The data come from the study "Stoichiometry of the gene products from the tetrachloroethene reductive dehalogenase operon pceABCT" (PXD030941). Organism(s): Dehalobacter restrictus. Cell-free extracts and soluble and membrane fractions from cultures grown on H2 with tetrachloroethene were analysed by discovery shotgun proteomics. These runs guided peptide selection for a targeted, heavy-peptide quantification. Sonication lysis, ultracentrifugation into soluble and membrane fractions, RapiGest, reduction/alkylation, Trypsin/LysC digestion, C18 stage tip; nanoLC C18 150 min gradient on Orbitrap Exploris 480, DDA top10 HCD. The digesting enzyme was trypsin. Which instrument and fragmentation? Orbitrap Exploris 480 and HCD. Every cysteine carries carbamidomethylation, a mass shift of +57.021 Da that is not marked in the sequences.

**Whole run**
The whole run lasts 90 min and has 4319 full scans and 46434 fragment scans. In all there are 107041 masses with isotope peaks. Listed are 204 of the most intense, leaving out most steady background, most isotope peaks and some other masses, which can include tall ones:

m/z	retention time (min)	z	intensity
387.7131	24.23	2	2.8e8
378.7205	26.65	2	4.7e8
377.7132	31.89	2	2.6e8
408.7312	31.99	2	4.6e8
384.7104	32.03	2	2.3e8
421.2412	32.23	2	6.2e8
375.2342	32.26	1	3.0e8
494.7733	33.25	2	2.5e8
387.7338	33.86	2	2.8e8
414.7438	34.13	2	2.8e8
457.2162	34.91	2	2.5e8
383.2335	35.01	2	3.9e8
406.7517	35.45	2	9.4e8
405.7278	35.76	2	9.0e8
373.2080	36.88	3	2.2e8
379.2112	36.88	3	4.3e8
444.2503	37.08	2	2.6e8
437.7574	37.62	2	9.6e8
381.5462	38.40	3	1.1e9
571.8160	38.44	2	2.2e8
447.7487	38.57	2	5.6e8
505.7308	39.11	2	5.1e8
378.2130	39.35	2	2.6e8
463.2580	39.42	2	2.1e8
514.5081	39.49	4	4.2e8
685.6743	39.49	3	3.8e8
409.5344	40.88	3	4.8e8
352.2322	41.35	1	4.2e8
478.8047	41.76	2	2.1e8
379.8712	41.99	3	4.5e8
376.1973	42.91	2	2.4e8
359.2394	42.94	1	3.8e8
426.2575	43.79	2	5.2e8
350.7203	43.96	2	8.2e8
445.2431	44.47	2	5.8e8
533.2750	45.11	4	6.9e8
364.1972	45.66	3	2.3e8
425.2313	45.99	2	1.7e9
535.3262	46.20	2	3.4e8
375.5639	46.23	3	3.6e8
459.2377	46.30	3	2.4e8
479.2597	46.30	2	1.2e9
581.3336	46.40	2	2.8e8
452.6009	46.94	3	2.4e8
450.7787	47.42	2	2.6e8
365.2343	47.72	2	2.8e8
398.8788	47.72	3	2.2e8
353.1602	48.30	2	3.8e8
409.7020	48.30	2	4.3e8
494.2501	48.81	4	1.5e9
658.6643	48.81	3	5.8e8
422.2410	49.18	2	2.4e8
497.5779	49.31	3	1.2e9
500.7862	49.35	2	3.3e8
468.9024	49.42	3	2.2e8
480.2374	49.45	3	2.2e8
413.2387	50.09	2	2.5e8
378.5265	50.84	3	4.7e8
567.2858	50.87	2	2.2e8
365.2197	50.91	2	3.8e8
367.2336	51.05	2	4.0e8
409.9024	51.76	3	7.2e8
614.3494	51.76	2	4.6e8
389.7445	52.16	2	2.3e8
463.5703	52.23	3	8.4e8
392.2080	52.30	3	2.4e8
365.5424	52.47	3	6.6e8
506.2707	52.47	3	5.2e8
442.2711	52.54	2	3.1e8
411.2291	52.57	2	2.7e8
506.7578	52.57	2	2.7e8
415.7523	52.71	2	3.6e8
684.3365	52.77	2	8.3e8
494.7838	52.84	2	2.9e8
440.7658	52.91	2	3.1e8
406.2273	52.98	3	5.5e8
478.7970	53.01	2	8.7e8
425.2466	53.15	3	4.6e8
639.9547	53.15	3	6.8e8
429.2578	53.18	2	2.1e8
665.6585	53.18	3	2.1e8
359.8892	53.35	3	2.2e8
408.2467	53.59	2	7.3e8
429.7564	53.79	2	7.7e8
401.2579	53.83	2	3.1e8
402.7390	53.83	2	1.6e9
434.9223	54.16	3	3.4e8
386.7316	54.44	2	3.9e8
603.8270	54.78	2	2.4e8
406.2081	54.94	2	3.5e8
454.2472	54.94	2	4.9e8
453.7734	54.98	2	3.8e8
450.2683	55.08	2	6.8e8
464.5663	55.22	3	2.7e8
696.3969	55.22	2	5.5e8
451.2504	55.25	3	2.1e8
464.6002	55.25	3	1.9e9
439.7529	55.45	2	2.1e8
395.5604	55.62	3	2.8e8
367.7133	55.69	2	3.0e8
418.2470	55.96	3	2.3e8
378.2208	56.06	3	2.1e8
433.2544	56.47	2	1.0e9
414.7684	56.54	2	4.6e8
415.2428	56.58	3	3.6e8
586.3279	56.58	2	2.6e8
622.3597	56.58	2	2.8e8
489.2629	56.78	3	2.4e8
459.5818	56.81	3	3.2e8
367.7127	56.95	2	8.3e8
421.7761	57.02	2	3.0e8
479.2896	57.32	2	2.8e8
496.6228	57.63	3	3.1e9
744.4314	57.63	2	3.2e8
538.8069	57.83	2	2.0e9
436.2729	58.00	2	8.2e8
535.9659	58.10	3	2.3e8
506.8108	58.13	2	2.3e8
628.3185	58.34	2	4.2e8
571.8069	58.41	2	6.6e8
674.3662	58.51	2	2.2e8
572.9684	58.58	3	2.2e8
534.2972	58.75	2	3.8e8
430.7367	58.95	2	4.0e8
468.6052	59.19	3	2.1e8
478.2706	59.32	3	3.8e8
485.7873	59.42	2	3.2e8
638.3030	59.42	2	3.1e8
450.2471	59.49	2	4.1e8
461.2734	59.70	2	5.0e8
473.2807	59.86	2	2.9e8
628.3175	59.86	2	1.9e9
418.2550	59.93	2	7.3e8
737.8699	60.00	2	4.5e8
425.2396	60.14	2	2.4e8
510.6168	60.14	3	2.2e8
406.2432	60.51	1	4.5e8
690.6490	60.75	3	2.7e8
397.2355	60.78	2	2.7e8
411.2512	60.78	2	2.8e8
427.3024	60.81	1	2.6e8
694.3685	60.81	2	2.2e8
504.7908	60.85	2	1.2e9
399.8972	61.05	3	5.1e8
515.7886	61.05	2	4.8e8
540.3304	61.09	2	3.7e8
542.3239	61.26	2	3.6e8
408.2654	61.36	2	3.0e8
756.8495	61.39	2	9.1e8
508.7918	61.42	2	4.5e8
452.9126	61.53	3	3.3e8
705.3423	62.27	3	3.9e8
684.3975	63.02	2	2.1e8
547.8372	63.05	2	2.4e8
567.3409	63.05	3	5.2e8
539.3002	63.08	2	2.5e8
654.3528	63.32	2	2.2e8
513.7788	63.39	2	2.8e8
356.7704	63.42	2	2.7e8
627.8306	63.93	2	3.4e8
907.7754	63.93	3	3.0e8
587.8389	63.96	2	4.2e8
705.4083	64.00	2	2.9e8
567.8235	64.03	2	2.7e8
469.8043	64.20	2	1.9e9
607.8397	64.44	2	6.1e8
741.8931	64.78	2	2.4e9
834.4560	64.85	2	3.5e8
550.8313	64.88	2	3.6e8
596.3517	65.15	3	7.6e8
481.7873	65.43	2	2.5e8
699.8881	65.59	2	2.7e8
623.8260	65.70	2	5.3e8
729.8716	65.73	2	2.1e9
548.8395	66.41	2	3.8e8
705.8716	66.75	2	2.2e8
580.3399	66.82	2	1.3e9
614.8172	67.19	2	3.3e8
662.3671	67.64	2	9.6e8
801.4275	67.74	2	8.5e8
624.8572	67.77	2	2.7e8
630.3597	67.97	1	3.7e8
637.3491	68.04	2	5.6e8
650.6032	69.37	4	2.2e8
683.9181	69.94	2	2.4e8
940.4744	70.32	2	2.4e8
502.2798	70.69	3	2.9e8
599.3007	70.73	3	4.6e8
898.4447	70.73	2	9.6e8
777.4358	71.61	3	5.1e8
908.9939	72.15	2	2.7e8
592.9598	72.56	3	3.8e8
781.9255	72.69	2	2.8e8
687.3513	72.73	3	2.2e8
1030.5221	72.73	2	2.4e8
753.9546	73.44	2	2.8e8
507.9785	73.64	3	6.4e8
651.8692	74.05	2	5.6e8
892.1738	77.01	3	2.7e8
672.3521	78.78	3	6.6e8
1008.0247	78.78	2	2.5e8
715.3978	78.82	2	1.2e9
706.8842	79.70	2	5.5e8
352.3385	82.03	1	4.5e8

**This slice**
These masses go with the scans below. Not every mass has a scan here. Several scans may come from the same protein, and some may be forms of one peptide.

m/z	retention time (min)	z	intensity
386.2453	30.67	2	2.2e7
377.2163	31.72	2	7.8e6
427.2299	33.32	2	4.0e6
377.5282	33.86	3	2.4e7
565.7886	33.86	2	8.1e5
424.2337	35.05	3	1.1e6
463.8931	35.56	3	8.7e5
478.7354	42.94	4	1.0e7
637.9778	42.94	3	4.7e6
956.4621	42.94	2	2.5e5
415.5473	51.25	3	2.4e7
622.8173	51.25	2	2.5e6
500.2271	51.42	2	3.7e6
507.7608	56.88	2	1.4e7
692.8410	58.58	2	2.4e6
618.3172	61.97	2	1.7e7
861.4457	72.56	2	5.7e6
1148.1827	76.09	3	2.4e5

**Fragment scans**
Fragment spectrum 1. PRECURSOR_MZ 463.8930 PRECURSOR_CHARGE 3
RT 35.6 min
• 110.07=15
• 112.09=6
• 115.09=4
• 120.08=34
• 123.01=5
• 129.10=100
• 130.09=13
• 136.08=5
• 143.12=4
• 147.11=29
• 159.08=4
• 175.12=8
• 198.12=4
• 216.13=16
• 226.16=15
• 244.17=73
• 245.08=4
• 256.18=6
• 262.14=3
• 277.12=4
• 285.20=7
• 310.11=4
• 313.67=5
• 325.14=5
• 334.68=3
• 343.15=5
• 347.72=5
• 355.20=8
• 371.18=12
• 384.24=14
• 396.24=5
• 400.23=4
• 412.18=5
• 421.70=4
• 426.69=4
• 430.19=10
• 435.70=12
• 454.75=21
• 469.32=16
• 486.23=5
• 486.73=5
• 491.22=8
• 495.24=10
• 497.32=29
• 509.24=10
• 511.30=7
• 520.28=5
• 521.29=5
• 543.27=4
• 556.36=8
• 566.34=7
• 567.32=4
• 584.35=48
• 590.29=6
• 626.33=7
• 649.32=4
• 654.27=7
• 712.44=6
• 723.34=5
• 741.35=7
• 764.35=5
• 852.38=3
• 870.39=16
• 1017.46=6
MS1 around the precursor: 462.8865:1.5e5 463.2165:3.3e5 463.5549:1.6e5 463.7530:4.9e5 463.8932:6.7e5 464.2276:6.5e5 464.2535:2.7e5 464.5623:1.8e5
Best match: RKPEDDEFEPK
Confidence: confident, 99%
Close rivals: none in contention
From: Glycosyltransferase (GQ588_01360, A0A857DFY2)
Peak labels:
mz,ion
147.11,y1
244.17,y2
520.28,y4
649.32,y5
764.35,y6
285.20,b2
511.30,b4
626.33,b5
313.67,b5²⁺
741.35,b6
371.18,b6²⁺
870.39,b7
435.70,b7²⁺
1017.46,b8
509.24,b8²⁺
129.10,y1-H2O
130.09,y1-NH3
226.16,y2-H2O
355.20,y3-H2O
723.34,b6-H2O
852.38,b7-H2O
426.69,b7-H2O²⁺
112.09,Imm-R-NH3
120.08,Imm-F

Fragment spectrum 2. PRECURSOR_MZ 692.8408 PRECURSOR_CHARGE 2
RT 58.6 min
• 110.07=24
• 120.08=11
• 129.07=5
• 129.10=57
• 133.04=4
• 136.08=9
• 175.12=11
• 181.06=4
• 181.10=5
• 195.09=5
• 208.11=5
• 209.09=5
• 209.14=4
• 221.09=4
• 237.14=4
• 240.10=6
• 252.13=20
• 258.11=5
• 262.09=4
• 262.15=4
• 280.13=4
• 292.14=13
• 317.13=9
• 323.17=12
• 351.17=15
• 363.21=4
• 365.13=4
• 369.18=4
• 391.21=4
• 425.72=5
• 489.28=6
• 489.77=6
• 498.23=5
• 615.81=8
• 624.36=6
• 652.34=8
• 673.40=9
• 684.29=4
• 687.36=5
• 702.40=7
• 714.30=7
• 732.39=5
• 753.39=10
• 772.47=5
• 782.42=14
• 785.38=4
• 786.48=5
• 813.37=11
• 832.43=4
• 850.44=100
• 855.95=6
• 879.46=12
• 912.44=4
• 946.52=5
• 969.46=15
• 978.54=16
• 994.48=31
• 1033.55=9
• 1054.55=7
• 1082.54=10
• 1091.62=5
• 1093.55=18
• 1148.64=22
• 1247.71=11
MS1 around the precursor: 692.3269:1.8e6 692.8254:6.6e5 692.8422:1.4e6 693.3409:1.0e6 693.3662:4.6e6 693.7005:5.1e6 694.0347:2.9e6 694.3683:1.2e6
Best match: YGMSCAQVLLSR
Confidence: probable, 90%
Close rivals: none in contention
From: Glutamate 5-kinase (proB, A0A857DHI6)
Peak labels:
mz,ion
175.12,y1
262.15,y2
786.48,y7
946.52,y8
1033.55,y9
221.09,b2
133.04,Imm-C(cam)
136.08,Imm-Y
Another precursor seems to contribute: QPAAFCGVVGLKPTYGAVSR/3 at m/z 693.37, with y5 489.28, y6 652.34, y7 753.39, y8 850.44, y9 978.54, y10 1091.62, y11 1148.64, y12 1247.71

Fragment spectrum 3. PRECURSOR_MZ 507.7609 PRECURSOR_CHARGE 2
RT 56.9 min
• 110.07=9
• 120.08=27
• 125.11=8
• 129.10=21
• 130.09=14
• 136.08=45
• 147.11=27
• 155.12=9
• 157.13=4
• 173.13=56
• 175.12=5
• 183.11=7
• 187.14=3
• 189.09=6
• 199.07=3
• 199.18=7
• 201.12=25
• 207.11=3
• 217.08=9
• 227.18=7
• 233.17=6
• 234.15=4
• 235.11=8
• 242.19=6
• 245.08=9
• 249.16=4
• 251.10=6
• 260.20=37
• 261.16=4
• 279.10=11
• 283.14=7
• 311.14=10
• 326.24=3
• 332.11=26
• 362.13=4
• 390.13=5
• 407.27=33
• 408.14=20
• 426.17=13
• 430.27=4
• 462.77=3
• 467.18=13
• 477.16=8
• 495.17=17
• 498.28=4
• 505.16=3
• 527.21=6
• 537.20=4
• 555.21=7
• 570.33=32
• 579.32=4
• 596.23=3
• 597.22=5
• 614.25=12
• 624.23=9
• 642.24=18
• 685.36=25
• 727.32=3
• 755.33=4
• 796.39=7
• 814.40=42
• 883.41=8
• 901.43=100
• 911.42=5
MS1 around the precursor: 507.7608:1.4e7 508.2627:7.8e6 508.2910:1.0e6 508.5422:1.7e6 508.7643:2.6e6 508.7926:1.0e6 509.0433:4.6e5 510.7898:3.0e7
Best match: LSEDYFLK
Confidence: confident, 99%
Close rivals: none in contention
From: Inositol-1-monophosphatase (GQ588_09685, A0A857DKG7)
Peak labels:
mz,ion
147.11,y1
260.20,y2
407.27,y3
570.33,y4
685.36,y5
814.40,y6
901.43,y7
201.12,b2
755.33,b6
129.10,y1-H2O
130.09,y1-NH3
242.19,y2-H2O
796.39,y6-H2O
883.41,y7-H2O
183.11,b2-H2O
173.13,a2
727.32,a6
189.09,internal SE-CO
199.07,internal SE-H2O
217.08,internal SE
233.17,internal FL-CO
245.08,internal ED
251.10,internal DY-CO
261.16,internal FL
279.10,internal DY
283.14,internal YF-CO
311.14,internal YF
332.11,internal SED
390.13,internal EDY-H2O
408.14,internal EDY
426.17,internal DYF
495.17,internal SEDY
555.21,internal EDYF
120.08,Imm-F
136.08,Imm-Y

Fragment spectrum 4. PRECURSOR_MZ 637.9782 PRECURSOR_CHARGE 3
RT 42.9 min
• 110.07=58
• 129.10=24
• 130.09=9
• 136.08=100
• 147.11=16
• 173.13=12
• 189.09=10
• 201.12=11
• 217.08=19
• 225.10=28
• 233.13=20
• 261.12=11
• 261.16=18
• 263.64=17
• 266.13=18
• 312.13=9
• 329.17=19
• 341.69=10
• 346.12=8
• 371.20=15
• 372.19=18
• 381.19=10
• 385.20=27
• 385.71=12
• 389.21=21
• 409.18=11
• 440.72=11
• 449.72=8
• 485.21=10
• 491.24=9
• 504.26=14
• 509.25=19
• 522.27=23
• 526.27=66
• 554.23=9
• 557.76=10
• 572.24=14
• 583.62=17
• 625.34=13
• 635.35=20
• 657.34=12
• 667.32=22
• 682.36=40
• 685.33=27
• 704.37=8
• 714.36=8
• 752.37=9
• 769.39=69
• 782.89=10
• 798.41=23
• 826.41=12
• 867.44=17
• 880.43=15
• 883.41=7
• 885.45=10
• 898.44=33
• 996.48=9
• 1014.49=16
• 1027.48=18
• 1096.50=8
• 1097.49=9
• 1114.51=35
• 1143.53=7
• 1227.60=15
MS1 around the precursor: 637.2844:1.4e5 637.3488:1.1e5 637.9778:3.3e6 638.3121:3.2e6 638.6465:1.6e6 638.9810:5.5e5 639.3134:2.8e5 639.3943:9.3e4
Best match: YPSHSILSEESGVHQNK
Confidence: confident, 99%
Close rivals: none in contention
From: Inositol-1-monophosphatase (GQ588_09685, A0A857DKG7)
Peak labels:
mz,ion
147.11,y1
261.16,y2
389.21,y3
526.27,y4
263.64,y4²⁺
625.34,y5
682.36,y6
341.69,y6²⁺
769.39,y7
385.20,y7²⁺
898.44,y8
449.72,y8²⁺
1027.48,y9
1114.51,y10
557.76,y10²⁺
1227.60,y11
714.36,y13²⁺
782.89,y14²⁺
522.27,y14³⁺
583.62,y16³⁺
261.12,b2
485.21,b4
572.24,b5
685.33,b6
798.41,b7
885.45,b8
1014.49,b9
1143.53,b10
883.41,b16²⁺
129.10,y1-H2O
130.09,y1-NH3
371.20,y3-H2O
372.19,y3-NH3
509.25,y4-NH3
752.37,y7-NH3
880.43,y8-H2O
440.72,y8-H2O²⁺
1096.50,y10-H2O
1097.49,y10-NH3
554.23,b5-H2O
667.32,b6-H2O
867.44,b8-H2O
996.48,b9-H2O
233.13,a2
657.34,a6
173.13,internal SI-CO
189.09,internal SE-CO
201.12,internal SI
217.08,internal SE
225.10,internal SH
266.13,internal HQ
312.13,internal SHS
346.12,internal SEE
381.19,internal SGVH
409.18,internal PSHS
635.35,internal PSHSIL
110.07,Imm-H
136.08,Imm-Y

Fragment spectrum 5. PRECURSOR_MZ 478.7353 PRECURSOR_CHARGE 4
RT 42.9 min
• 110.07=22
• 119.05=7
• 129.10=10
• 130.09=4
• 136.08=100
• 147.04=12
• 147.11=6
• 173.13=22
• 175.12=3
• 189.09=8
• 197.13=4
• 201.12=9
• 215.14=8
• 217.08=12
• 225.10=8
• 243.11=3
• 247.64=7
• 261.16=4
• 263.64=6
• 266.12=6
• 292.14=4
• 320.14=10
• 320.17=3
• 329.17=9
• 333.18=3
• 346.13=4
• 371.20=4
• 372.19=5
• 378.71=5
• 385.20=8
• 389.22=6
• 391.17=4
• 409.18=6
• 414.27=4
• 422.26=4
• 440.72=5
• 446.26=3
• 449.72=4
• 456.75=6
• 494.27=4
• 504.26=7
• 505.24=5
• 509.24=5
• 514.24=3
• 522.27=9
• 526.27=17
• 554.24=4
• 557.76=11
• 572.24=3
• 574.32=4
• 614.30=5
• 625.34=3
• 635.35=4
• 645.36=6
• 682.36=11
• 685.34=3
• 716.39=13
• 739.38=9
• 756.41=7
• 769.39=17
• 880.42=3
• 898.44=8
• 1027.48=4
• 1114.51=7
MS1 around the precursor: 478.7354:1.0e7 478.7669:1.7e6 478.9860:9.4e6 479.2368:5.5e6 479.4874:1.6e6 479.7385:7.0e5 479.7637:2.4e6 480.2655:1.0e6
The same neutral mass as scan 4, at another charge and at about the same time. Shared peaks include that scan's y7, y7²⁺, y8, y8²⁺, y9, y10, y10²⁺ and y14³⁺.
Best match: YPSHSILSEESGVHQNK
Confidence: confident, 99%
Close rivals: none in contention
From: Inositol-1-monophosphatase (GQ588_09685, A0A857DKG7)
Peak labels:
mz,ion
147.11,y1
261.16,y2
389.22,y3
526.27,y4
263.64,y4²⁺
625.34,y5
682.36,y6
769.39,y7
385.20,y7²⁺
898.44,y8
449.72,y8²⁺
1027.48,y9
514.24,y9²⁺
1114.51,y10
557.76,y10²⁺
614.30,y11²⁺
522.27,y14³⁺
243.11,b4²⁺
572.24,b5
685.34,b6
129.10,y1-H2O
130.09,y1-NH3
371.20,y3-H2O
372.19,y3-NH3
509.24,y4-NH3
880.42,y8-H2O
440.72,y8-H2O²⁺
505.24,y9-H2O²⁺
554.24,b5-H2O
173.13,internal SI-CO
189.09,internal SE-CO
201.12,internal SI
217.08,internal SE
225.10,internal SH
266.12,internal HQ
346.13,internal SEE
409.18,internal PSHS
635.35,internal PSHSIL
110.07,Imm-H
136.08,Imm-Y

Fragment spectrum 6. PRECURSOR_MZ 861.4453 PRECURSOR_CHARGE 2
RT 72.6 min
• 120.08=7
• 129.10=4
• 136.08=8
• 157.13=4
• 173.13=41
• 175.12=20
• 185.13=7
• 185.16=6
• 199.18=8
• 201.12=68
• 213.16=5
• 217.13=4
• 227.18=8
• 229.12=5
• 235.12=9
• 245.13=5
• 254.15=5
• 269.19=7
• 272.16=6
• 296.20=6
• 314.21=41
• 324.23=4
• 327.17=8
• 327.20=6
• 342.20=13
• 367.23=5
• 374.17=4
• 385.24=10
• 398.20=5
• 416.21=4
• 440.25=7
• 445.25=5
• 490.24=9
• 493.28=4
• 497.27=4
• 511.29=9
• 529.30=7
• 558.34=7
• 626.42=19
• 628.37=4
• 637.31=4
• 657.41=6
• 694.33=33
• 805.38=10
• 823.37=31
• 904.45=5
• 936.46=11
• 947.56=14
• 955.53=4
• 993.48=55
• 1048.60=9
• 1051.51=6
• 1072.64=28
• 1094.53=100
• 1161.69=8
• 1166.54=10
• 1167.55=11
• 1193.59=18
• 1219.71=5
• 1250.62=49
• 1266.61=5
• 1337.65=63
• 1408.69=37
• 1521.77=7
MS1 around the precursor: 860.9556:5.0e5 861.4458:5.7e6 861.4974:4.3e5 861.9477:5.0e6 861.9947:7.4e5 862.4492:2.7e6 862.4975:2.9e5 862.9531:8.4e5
Best match: SLLASGVTGIEGFWER
Confidence: confident, 99%
Close rivals: none in contention
From: Glutamate 5-kinase (proB, A0A857DHI6)
Peak labels:
mz,ion
175.12,y1
490.24,y3
637.31,y4
694.33,y5
823.37,y6
936.46,y7
993.48,y8
1094.53,y9
1193.59,y10
1250.62,y11
1337.65,y12
1408.69,y13
1521.77,y14
201.12,b2
314.21,b3
385.24,b4
529.30,b6
628.37,b7
296.20,b3-H2O
367.23,b4-H2O
511.29,b6-H2O
173.13,a2
157.13,internal LA-CO
185.13,internal LA
199.18,internal LL-CO
227.18,internal LL
254.15,internal LAS-H2O
272.16,internal LAS
120.08,Imm-F

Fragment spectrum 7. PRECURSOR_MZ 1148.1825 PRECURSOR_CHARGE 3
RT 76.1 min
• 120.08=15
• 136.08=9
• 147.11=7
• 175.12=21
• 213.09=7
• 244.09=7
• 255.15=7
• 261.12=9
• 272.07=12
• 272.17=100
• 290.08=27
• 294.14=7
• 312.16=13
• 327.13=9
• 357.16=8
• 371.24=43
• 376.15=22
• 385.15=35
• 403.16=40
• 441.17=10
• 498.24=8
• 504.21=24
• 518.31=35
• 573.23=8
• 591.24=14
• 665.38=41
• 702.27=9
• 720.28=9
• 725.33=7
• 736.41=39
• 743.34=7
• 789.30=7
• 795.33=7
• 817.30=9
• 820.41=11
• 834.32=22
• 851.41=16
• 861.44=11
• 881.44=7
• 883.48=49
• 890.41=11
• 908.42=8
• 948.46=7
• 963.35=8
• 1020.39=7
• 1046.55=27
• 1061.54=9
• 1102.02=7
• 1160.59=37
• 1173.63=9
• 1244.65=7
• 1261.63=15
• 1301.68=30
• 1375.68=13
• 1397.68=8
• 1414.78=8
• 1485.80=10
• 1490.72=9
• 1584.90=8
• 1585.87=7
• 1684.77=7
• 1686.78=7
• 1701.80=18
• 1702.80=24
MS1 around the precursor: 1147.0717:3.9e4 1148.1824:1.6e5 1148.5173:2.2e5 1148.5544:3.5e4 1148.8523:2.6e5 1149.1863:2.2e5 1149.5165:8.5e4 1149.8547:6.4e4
Best match: ECLLSTGFPYDQSENPDNNTNYFAFFVPR
Confidence: confident, 99%
Close rivals: none in contention
From: Inositol-1-monophosphatase (GQ588_09685, A0A857DKG7)
Peak labels:
mz,ion
175.12,y1
272.17,y2
371.24,y3
518.31,y4
665.38,y5
736.41,y6
883.48,y7
1046.55,y8
1160.59,y9
1261.63,y10
1375.68,y11
1701.80,y14
851.41,y14²⁺
290.08,b2
403.16,b3
908.42,b8
255.15,y2-NH3
1684.77,y14-NH3
272.07,b2-H2O
385.15,b3-H2O
498.24,b4-H2O
743.34,b7-H2O
890.41,b8-H2O
213.09,internal PD
244.09,internal DQ
261.12,internal PY
327.13,internal NPD
376.15,internal PYD
441.17,internal NPDN
504.21,internal PYDQ
591.24,internal PYDQS
720.28,internal PYDQSE
120.08,Imm-F
136.08,Imm-Y
1702.80,y14+i

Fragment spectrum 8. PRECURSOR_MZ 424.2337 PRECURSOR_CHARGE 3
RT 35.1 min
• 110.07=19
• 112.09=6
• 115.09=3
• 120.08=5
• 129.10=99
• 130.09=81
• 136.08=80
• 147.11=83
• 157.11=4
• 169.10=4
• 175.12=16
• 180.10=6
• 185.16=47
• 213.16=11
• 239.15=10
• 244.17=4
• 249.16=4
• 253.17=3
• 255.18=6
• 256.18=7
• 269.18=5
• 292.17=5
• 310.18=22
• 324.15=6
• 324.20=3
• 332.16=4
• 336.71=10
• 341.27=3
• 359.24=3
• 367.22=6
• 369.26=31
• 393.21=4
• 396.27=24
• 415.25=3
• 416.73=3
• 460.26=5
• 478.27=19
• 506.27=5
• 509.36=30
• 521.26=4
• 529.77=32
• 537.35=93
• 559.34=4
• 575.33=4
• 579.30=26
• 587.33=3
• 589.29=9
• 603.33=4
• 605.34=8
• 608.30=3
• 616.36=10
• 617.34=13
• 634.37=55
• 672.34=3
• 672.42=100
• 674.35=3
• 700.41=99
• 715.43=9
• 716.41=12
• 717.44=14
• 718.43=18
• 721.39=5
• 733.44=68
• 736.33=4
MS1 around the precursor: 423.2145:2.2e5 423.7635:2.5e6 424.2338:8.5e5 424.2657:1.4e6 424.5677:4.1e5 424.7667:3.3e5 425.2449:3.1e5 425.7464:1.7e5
Best match: IVNNRGEEIAR
Confidence: possible, 60%
Close rivals: none in contention
From: Glutamate 5-kinase (proB, A0A857DHI6), if the peptide is right
Peak labels:
mz,ion
175.12,y1
359.24,y3
674.35,y6
529.77,y9²⁺
579.30,y10²⁺
213.16,b2
157.11,y1-H2O
521.26,y9-NH3²⁺
310.18,b3-NH3
185.16,a2
112.09,Imm-R-NH3
Another precursor seems to contribute: IVRPAYK/2 at m/z 423.76, with y1 147.11, b3 369.26, y4 478.27, b5 537.35, y5 634.37, b6 700.41, y6 733.44

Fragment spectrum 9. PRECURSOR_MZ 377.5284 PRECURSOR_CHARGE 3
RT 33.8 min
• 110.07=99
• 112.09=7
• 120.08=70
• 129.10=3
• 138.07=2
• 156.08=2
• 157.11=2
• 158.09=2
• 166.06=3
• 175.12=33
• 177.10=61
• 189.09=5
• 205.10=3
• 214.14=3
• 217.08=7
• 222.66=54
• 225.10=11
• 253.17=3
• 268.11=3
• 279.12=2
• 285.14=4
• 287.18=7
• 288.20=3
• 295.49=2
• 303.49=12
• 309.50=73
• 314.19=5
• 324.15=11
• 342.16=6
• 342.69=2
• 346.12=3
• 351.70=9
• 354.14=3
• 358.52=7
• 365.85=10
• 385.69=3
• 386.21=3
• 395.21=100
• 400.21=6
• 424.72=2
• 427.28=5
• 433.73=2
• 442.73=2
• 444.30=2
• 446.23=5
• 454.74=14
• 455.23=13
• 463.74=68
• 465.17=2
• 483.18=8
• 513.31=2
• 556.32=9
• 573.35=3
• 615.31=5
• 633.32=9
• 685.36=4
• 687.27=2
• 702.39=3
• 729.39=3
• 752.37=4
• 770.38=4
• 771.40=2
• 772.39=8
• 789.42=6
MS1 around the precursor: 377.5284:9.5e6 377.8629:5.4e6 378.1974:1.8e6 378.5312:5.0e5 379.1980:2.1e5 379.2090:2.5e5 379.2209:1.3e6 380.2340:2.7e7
Best match: GFHSEEIRR
Confidence: confident, 99%
Close rivals: none in contention
From: Glutamate 5-kinase (proB, A0A857DHI6)
Peak labels:
mz,ion
175.12,y1
444.30,y3
222.66,y3²⁺
573.35,y4
287.18,y4²⁺
702.39,y5
351.70,y5²⁺
789.42,y6
395.21,y6²⁺
463.74,y7²⁺
309.50,y7³⁺
358.52,y8³⁺
205.10,b2
342.16,b3
687.27,b6
157.11,y1-H2O
158.09,y1-NH3
314.19,y2-NH3
427.28,y3-NH3
214.14,y3-NH3²⁺
556.32,y4-NH3
685.36,y5-NH3
342.69,y5-H2O²⁺
772.39,y6-NH3
386.21,y6-H2O²⁺
454.74,y7-H2O²⁺
455.23,y7-NH3²⁺
324.15,b3-H2O
177.10,a2
189.09,internal SE-CO
217.08,internal SE
225.10,internal HS
285.14,internal FH
346.12,internal SEE
354.14,internal HSE
483.18,internal HSEE
110.07,Imm-H
112.09,Imm-R-NH3
120.08,Imm-F

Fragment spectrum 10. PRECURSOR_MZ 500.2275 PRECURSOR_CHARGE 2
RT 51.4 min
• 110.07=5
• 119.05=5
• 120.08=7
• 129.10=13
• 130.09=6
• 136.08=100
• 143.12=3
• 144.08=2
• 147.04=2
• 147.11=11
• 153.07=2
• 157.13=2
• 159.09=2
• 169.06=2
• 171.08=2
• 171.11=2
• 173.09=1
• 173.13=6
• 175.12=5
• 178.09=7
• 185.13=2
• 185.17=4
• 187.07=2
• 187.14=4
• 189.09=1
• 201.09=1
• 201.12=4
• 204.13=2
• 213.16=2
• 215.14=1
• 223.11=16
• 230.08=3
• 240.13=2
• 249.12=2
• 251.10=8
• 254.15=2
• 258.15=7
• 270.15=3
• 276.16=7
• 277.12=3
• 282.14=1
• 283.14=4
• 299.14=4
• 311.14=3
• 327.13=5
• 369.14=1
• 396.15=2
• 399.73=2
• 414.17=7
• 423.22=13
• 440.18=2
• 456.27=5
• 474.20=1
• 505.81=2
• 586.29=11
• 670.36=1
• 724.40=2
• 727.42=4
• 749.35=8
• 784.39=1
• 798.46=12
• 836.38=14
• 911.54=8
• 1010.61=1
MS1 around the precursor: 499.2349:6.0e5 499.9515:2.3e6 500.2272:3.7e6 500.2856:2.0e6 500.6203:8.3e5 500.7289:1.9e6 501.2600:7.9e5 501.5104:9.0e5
Best match: YSYYFEK
Confidence: confident, 99%
Close rivals: none in contention
From: Glutamate 5-kinase (proB, A0A857DHI6)
Peak labels:
mz,ion
147.11,y1
276.16,y2
423.22,y3
586.29,y4
749.35,y5
836.38,y6
251.10,b2
414.17,b3
129.10,y1-H2O
130.09,y1-NH3
258.15,y2-H2O
396.15,b3-H2O
223.11,a2
249.12,internal FE-CO
277.12,internal FE
283.14,internal YF-CO
299.14,internal YY-CO
311.14,internal YF
327.13,internal YY
440.18,internal YFE
474.20,internal YYF
120.08,Imm-F
136.08,Imm-Y

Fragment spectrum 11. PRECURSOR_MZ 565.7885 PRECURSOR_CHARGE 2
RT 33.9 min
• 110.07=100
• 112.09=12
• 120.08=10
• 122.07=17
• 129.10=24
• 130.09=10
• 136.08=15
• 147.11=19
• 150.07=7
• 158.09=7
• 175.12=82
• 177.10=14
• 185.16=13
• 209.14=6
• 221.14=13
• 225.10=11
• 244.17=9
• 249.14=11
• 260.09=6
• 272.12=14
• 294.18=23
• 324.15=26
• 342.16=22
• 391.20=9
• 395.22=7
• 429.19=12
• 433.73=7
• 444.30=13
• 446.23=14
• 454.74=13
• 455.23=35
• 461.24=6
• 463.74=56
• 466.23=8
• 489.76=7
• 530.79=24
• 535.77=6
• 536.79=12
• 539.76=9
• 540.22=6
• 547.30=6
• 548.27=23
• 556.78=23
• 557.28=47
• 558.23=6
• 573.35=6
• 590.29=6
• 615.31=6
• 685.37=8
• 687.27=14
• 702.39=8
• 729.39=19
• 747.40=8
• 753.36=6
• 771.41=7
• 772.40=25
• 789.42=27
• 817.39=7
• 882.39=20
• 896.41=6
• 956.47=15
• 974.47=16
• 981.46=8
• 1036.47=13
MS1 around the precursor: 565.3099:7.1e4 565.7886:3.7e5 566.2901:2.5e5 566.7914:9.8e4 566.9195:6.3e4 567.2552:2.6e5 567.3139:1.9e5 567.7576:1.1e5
Same neutral mass as scan 9, at another charge and at about the same time. Recurring here: scan 9's b6, y1, y3, y4, y5, y6, y6²⁺ and y7²⁺.
Best match: GFHSEEIRR
Confidence: confident, 99%
Close rivals: none in contention
From: Glutamate 5-kinase (proB, A0A857DHI6)
Peak labels:
mz,ion
175.12,y1
444.30,y3
573.35,y4
702.39,y5
789.42,y6
395.22,y6²⁺
463.74,y7²⁺
342.16,b3
429.19,b4
558.23,b5
687.27,b6
956.47,b8
158.09,y1-NH3
685.37,y5-NH3
771.41,y6-H2O
772.40,y6-NH3
454.74,y7-H2O²⁺
455.23,y7-NH3²⁺
324.15,b3-H2O
540.22,b5-H2O
177.10,a2
556.78,precursor-H2O²⁺
557.28,precursor-NH3²⁺
225.10,internal HS
110.07,Imm-H
112.09,Imm-R-NH3
120.08,Imm-F

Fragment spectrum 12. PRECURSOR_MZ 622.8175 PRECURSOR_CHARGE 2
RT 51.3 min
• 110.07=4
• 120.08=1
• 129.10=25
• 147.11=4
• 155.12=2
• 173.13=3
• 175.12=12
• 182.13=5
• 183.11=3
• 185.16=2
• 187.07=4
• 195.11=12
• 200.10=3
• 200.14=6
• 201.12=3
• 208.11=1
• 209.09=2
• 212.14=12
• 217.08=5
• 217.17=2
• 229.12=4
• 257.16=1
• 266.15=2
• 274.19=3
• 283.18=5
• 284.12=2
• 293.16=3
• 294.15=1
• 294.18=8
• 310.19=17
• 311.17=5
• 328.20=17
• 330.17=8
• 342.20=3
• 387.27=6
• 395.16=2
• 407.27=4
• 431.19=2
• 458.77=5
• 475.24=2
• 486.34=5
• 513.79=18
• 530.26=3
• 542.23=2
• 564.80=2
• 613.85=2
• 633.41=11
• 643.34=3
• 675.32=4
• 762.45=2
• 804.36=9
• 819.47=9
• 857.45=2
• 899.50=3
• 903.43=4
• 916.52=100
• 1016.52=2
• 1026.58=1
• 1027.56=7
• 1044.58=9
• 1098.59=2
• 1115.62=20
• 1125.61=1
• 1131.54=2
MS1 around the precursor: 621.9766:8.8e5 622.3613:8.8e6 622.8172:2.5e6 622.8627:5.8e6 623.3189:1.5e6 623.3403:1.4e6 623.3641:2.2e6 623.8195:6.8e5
Best match: IDLVEAEHYR
Confidence: probable, 90%
Close rivals: none in contention
From: Glutamate 5-kinase (proB, A0A857DHI6)
Peak labels:
mz,ion
175.12,y1
475.24,y3
675.32,y5
804.36,y6
903.43,y7
1016.52,y8
1131.54,y9
229.12,b2
342.20,b3
201.12,a2
110.07,Imm-H
Another precursor seems to contribute: KAQPGEFVIVR/2 at m/z 622.36, with b2 200.14, y2 274.19, b3 328.20, y3 387.27, y4 486.34, y5 633.41, y6 762.45, y7 819.47, b8 857.45, y8 916.52, y9 1044.58, y10 1115.62

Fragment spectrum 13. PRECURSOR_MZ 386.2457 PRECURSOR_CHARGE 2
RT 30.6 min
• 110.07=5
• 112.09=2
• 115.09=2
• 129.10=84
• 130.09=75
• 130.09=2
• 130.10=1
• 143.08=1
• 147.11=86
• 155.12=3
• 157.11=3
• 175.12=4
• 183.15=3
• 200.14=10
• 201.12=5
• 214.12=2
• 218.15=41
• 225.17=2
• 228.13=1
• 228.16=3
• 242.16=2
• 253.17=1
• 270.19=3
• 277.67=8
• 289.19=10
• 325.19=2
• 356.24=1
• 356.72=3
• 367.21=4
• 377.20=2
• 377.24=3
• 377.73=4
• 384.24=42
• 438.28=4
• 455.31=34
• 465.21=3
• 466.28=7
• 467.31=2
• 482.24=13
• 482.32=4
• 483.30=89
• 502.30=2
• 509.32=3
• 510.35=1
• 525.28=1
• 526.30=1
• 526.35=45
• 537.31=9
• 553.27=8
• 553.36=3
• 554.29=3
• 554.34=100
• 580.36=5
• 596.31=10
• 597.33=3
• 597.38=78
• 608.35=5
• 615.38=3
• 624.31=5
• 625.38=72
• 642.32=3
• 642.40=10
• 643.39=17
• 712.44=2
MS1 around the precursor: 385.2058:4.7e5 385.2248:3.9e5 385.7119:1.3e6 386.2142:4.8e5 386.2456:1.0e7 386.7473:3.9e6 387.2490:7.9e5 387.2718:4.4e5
Best match: RINVAAK
Confidence: confident, 99%
Close rivals: none in contention
From: Inositol-1-monophosphatase (GQ588_09685, A0A857DKG7)
Peak labels:
mz,ion
147.11,y1
218.15,y2
289.19,y3
502.30,y5
615.38,y6
270.19,b2
384.24,b3
483.30,b4
242.16,b4²⁺
554.34,b5
277.67,b5²⁺
625.38,b6
129.10,y1-H2O
130.09,y1-NH3
200.14,y2-H2O
201.12,y2-NH3
253.17,b2-NH3
367.21,b3-NH3
466.28,b4-NH3
537.31,b5-NH3
608.35,b6-NH3
356.24,a3
455.31,a4
526.35,a5
597.38,a6
377.24,precursor-H2O²⁺
377.73,precursor-NH3²⁺
115.09,internal AA-CO
143.08,internal AA
214.12,internal NV
228.13,internal IN
112.09,Imm-R-NH3

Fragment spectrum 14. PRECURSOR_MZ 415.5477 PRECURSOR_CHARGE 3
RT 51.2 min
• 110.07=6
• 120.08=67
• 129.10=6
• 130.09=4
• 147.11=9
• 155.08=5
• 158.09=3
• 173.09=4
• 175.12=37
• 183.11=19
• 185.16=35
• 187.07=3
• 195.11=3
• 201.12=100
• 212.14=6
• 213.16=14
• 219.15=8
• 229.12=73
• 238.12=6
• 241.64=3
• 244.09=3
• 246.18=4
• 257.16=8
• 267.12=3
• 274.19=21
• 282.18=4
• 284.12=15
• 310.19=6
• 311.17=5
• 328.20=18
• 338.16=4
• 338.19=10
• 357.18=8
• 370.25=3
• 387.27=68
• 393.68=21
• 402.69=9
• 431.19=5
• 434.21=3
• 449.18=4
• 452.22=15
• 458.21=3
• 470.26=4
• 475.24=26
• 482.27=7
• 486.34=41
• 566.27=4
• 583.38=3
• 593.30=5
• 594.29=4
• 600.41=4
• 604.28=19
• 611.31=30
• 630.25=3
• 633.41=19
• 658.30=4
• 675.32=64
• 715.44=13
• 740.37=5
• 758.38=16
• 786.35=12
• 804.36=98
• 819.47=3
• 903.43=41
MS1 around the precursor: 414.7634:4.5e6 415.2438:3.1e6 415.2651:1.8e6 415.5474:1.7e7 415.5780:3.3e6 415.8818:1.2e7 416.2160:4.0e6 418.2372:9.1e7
The same neutral mass as scan 12, in a different charge state and at about the same time. The peaks in common include scan 12's b2, y1, y3, y5, y6 and y7.
Best match: IDLVEAEHYR
Confidence: confident, 99%
Close rivals: none in contention
From: Glutamate 5-kinase (proB, A0A857DHI6)
Peak labels:
mz,ion
175.12,y1
338.19,y2
475.24,y3
238.12,y3²⁺
604.28,y4
675.32,y5
338.16,y5²⁺
804.36,y6
402.69,y6²⁺
903.43,y7
452.22,y7²⁺
566.27,y9²⁺
229.12,b2
158.09,y1-NH3
458.21,y3-NH3
658.30,y5-NH3
786.35,y6-H2O
393.68,y6-H2O²⁺
201.12,a2
185.16,internal LV-CO
213.16,internal LV
110.07,Imm-H
Another precursor seems to contribute: KAQPGEFVIVR/3 at m/z 415.24, with y2 274.19, b3 328.20, y3 387.27, b5 482.27, y4 486.34, b6 611.31, y5 633.41, b7 758.38, y7 819.47

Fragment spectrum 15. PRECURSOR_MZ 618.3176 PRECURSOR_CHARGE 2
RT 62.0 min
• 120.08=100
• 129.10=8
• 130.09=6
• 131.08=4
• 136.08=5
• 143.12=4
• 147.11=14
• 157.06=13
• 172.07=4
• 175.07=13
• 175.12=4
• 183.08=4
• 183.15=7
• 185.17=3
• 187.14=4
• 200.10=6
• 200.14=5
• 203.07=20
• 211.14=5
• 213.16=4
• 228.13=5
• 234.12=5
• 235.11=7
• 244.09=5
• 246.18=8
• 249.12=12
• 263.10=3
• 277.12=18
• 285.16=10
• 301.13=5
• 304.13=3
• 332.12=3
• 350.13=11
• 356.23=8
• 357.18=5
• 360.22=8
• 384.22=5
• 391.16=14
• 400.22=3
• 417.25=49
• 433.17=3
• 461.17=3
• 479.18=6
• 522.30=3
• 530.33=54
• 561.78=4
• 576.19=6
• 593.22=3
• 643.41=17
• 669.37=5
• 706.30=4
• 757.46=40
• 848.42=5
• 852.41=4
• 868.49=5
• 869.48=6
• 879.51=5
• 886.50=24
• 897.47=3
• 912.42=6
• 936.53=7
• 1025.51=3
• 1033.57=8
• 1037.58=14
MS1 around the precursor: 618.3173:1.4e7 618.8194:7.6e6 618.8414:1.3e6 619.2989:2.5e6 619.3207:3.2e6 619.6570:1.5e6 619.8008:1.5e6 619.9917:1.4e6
Best match: SDFENILGNVK
Confidence: confident, 99%
Close rivals: none in contention
From: Inositol-1-monophosphatase (GQ588_09685, A0A857DKG7)
Peak labels:
mz,ion
147.11,y1
246.18,y2
360.22,y3
417.25,y4
530.33,y5
643.41,y6
757.46,y7
886.50,y8
1033.57,y9
203.07,b2
350.13,b3
479.18,b4
593.22,b5
706.30,b6
129.10,y1-H2O
130.09,y1-NH3
400.22,y4-NH3
868.49,y8-H2O
869.48,y8-NH3
332.12,b3-H2O
461.17,b4-H2O
576.19,b5-NH3
175.07,a2
172.07,internal GN
200.14,internal NI-CO
228.13,internal NI
235.11,internal DF-CO
244.09,internal EN
249.12,internal FE-CO
263.10,internal DF
277.12,internal FE
285.16,internal LGN
357.18,internal ENI
384.22,internal LGNV
391.16,internal FEN
120.08,Imm-F
Another precursor seems to contribute: AQTGPIFLAYR/2 at m/z 618.84, with y1 175.12, b2 200.10, y4 522.30, y5 669.37, y7 879.51, y8 936.53, y9 1037.58

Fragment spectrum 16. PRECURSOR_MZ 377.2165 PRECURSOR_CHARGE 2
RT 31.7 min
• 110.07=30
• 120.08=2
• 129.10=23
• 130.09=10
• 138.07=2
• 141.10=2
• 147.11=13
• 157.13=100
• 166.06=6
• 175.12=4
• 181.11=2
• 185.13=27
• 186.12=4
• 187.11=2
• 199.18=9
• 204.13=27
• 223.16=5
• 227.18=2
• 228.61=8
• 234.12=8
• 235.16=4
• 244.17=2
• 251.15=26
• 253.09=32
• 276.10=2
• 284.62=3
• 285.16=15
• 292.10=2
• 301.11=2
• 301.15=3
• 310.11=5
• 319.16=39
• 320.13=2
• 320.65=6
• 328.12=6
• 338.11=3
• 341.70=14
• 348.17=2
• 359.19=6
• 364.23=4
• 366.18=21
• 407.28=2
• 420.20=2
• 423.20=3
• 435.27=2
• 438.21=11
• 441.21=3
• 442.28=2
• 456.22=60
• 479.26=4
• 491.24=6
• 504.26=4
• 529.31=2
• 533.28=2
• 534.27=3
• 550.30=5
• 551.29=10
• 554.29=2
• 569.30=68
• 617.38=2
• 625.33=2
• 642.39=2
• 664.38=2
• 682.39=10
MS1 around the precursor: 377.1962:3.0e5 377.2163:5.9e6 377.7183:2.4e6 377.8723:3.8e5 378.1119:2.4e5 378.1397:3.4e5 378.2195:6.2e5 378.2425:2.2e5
Best match: ALLHDGK
Confidence: confident, 99%
Close rivals: none in contention
From: Glutamate 5-kinase (proB, A0A857DHI6)
Peak labels:
mz,ion
147.11,y1
204.13,y2
319.16,y3
456.22,y4
228.61,y4²⁺
569.30,y5
285.16,y5²⁺
682.39,y6
341.70,y6²⁺
185.13,b2
435.27,b4
550.30,b5
129.10,y1-H2O
130.09,y1-NH3
186.12,y2-H2O
187.11,y2-NH3
301.15,y3-H2O
438.21,y4-H2O
551.29,y5-H2O
664.38,y6-H2O
157.13,a2
407.28,a4
199.18,internal LL-CO
223.16,internal LH-CO
227.18,internal LL
251.15,internal LH
253.09,internal HD
310.11,internal HDG
364.23,internal LLH
366.18,internal LHD
423.20,internal LHDG
479.26,internal LLHD
110.07,Imm-H

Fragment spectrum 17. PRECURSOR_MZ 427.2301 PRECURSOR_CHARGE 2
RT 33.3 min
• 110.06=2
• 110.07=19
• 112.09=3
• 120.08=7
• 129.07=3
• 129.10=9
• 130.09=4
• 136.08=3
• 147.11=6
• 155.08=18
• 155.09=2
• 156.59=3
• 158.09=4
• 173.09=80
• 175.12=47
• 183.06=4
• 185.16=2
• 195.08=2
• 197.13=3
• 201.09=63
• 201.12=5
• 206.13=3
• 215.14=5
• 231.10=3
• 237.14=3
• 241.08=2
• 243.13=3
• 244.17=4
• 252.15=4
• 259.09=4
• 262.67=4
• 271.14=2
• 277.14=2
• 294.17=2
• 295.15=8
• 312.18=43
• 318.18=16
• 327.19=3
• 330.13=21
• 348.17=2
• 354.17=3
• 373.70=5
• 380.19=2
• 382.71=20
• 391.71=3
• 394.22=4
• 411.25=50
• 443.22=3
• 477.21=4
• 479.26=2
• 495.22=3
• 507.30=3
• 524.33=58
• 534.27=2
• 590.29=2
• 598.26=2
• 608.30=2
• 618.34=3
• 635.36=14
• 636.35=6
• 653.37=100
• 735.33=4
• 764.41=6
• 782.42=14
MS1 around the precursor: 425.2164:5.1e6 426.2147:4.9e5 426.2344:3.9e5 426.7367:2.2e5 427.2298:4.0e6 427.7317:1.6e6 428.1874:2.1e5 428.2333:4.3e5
Best match: AEELVHR
Confidence: confident, 99%
Close rivals: none in contention
From: Glutamate 5-kinase (proB, A0A857DHI6)
Peak labels:
mz,ion
175.12,y1
312.18,y2
411.25,y3
524.33,y4
262.67,y4²⁺
653.37,y5
327.19,y5²⁺
782.42,y6
391.71,y6²⁺
201.09,b2
330.13,b3
443.22,b4
158.09,y1-NH3
294.17,y2-H2O
295.15,y2-NH3
394.22,y3-NH3
507.30,y4-NH3
635.36,y5-H2O
318.18,y5-H2O²⁺
764.41,y6-H2O
382.71,y6-H2O²⁺
173.09,a2
215.14,internal EL-CO
231.10,internal EE-CO
237.14,internal VH
241.08,internal EE-H2O
243.13,internal EL
259.09,internal EE
479.26,internal ELVH
110.07,Imm-H
112.09,Imm-R-NH3

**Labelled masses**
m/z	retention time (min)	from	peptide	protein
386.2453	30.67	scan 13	RINVAAK	Inositol-1-monophosphatase (A0A857DKG7)
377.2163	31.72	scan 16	ALLHDGK	proB
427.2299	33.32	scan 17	AEELVHR	proB
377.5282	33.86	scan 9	GFHSEEIRR	proB
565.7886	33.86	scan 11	GFHSEEIRR	proB
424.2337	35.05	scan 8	IVNNRGEEIAR (uncertain)	proB, if the peptide is right
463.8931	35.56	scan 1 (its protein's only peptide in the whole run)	RKPEDDEFEPK	Glycosyltransferase (A0A857DFY2) (rests on one peptide)
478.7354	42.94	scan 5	YPSHSILSEESGVHQNK	Inositol-1-monophosphatase (A0A857DKG7)
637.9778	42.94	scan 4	YPSHSILSEESGVHQNK	Inositol-1-monophosphatase (A0A857DKG7)
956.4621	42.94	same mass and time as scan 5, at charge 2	YPSHSILSEESGVHQNK	Inositol-1-monophosphatase (A0A857DKG7)
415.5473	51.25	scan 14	IDLVEAEHYR	proB
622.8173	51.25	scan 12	IDLVEAEHYR	proB
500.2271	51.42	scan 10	YSYYFEK	proB
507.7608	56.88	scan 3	LSEDYFLK	Inositol-1-monophosphatase (A0A857DKG7)
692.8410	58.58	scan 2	YGMSCAQVLLSR	proB
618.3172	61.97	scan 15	SDFENILGNVK	Inositol-1-monophosphatase (A0A857DKG7)
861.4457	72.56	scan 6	SLLASGVTGIEGFWER	proB
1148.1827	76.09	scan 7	ECLLSTGFPYDQSENPDNNTNYFAFFVPR	Inositol-1-monophosphatase (A0A857DKG7)

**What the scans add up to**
- Scans 2, 6, 9, 10, 11, 12, 14, 16 and 17: 7 peptides of Glutamate 5-kinase (proB, A0A857DHI6). These scans cover residues 87-115, 288-310, 341-349 and 356-362 of its 371 residues. Scan 8 may belong here too.
- Scans 3, 4, 5, 7, 13 and 15: 5 peptides of Inositol-1-monophosphatase (GQ588_09685, A0A857DKG7). These scans cover residues 2-12, 49-56, 62-78, 142-148 and 153-181 of its 265 residues.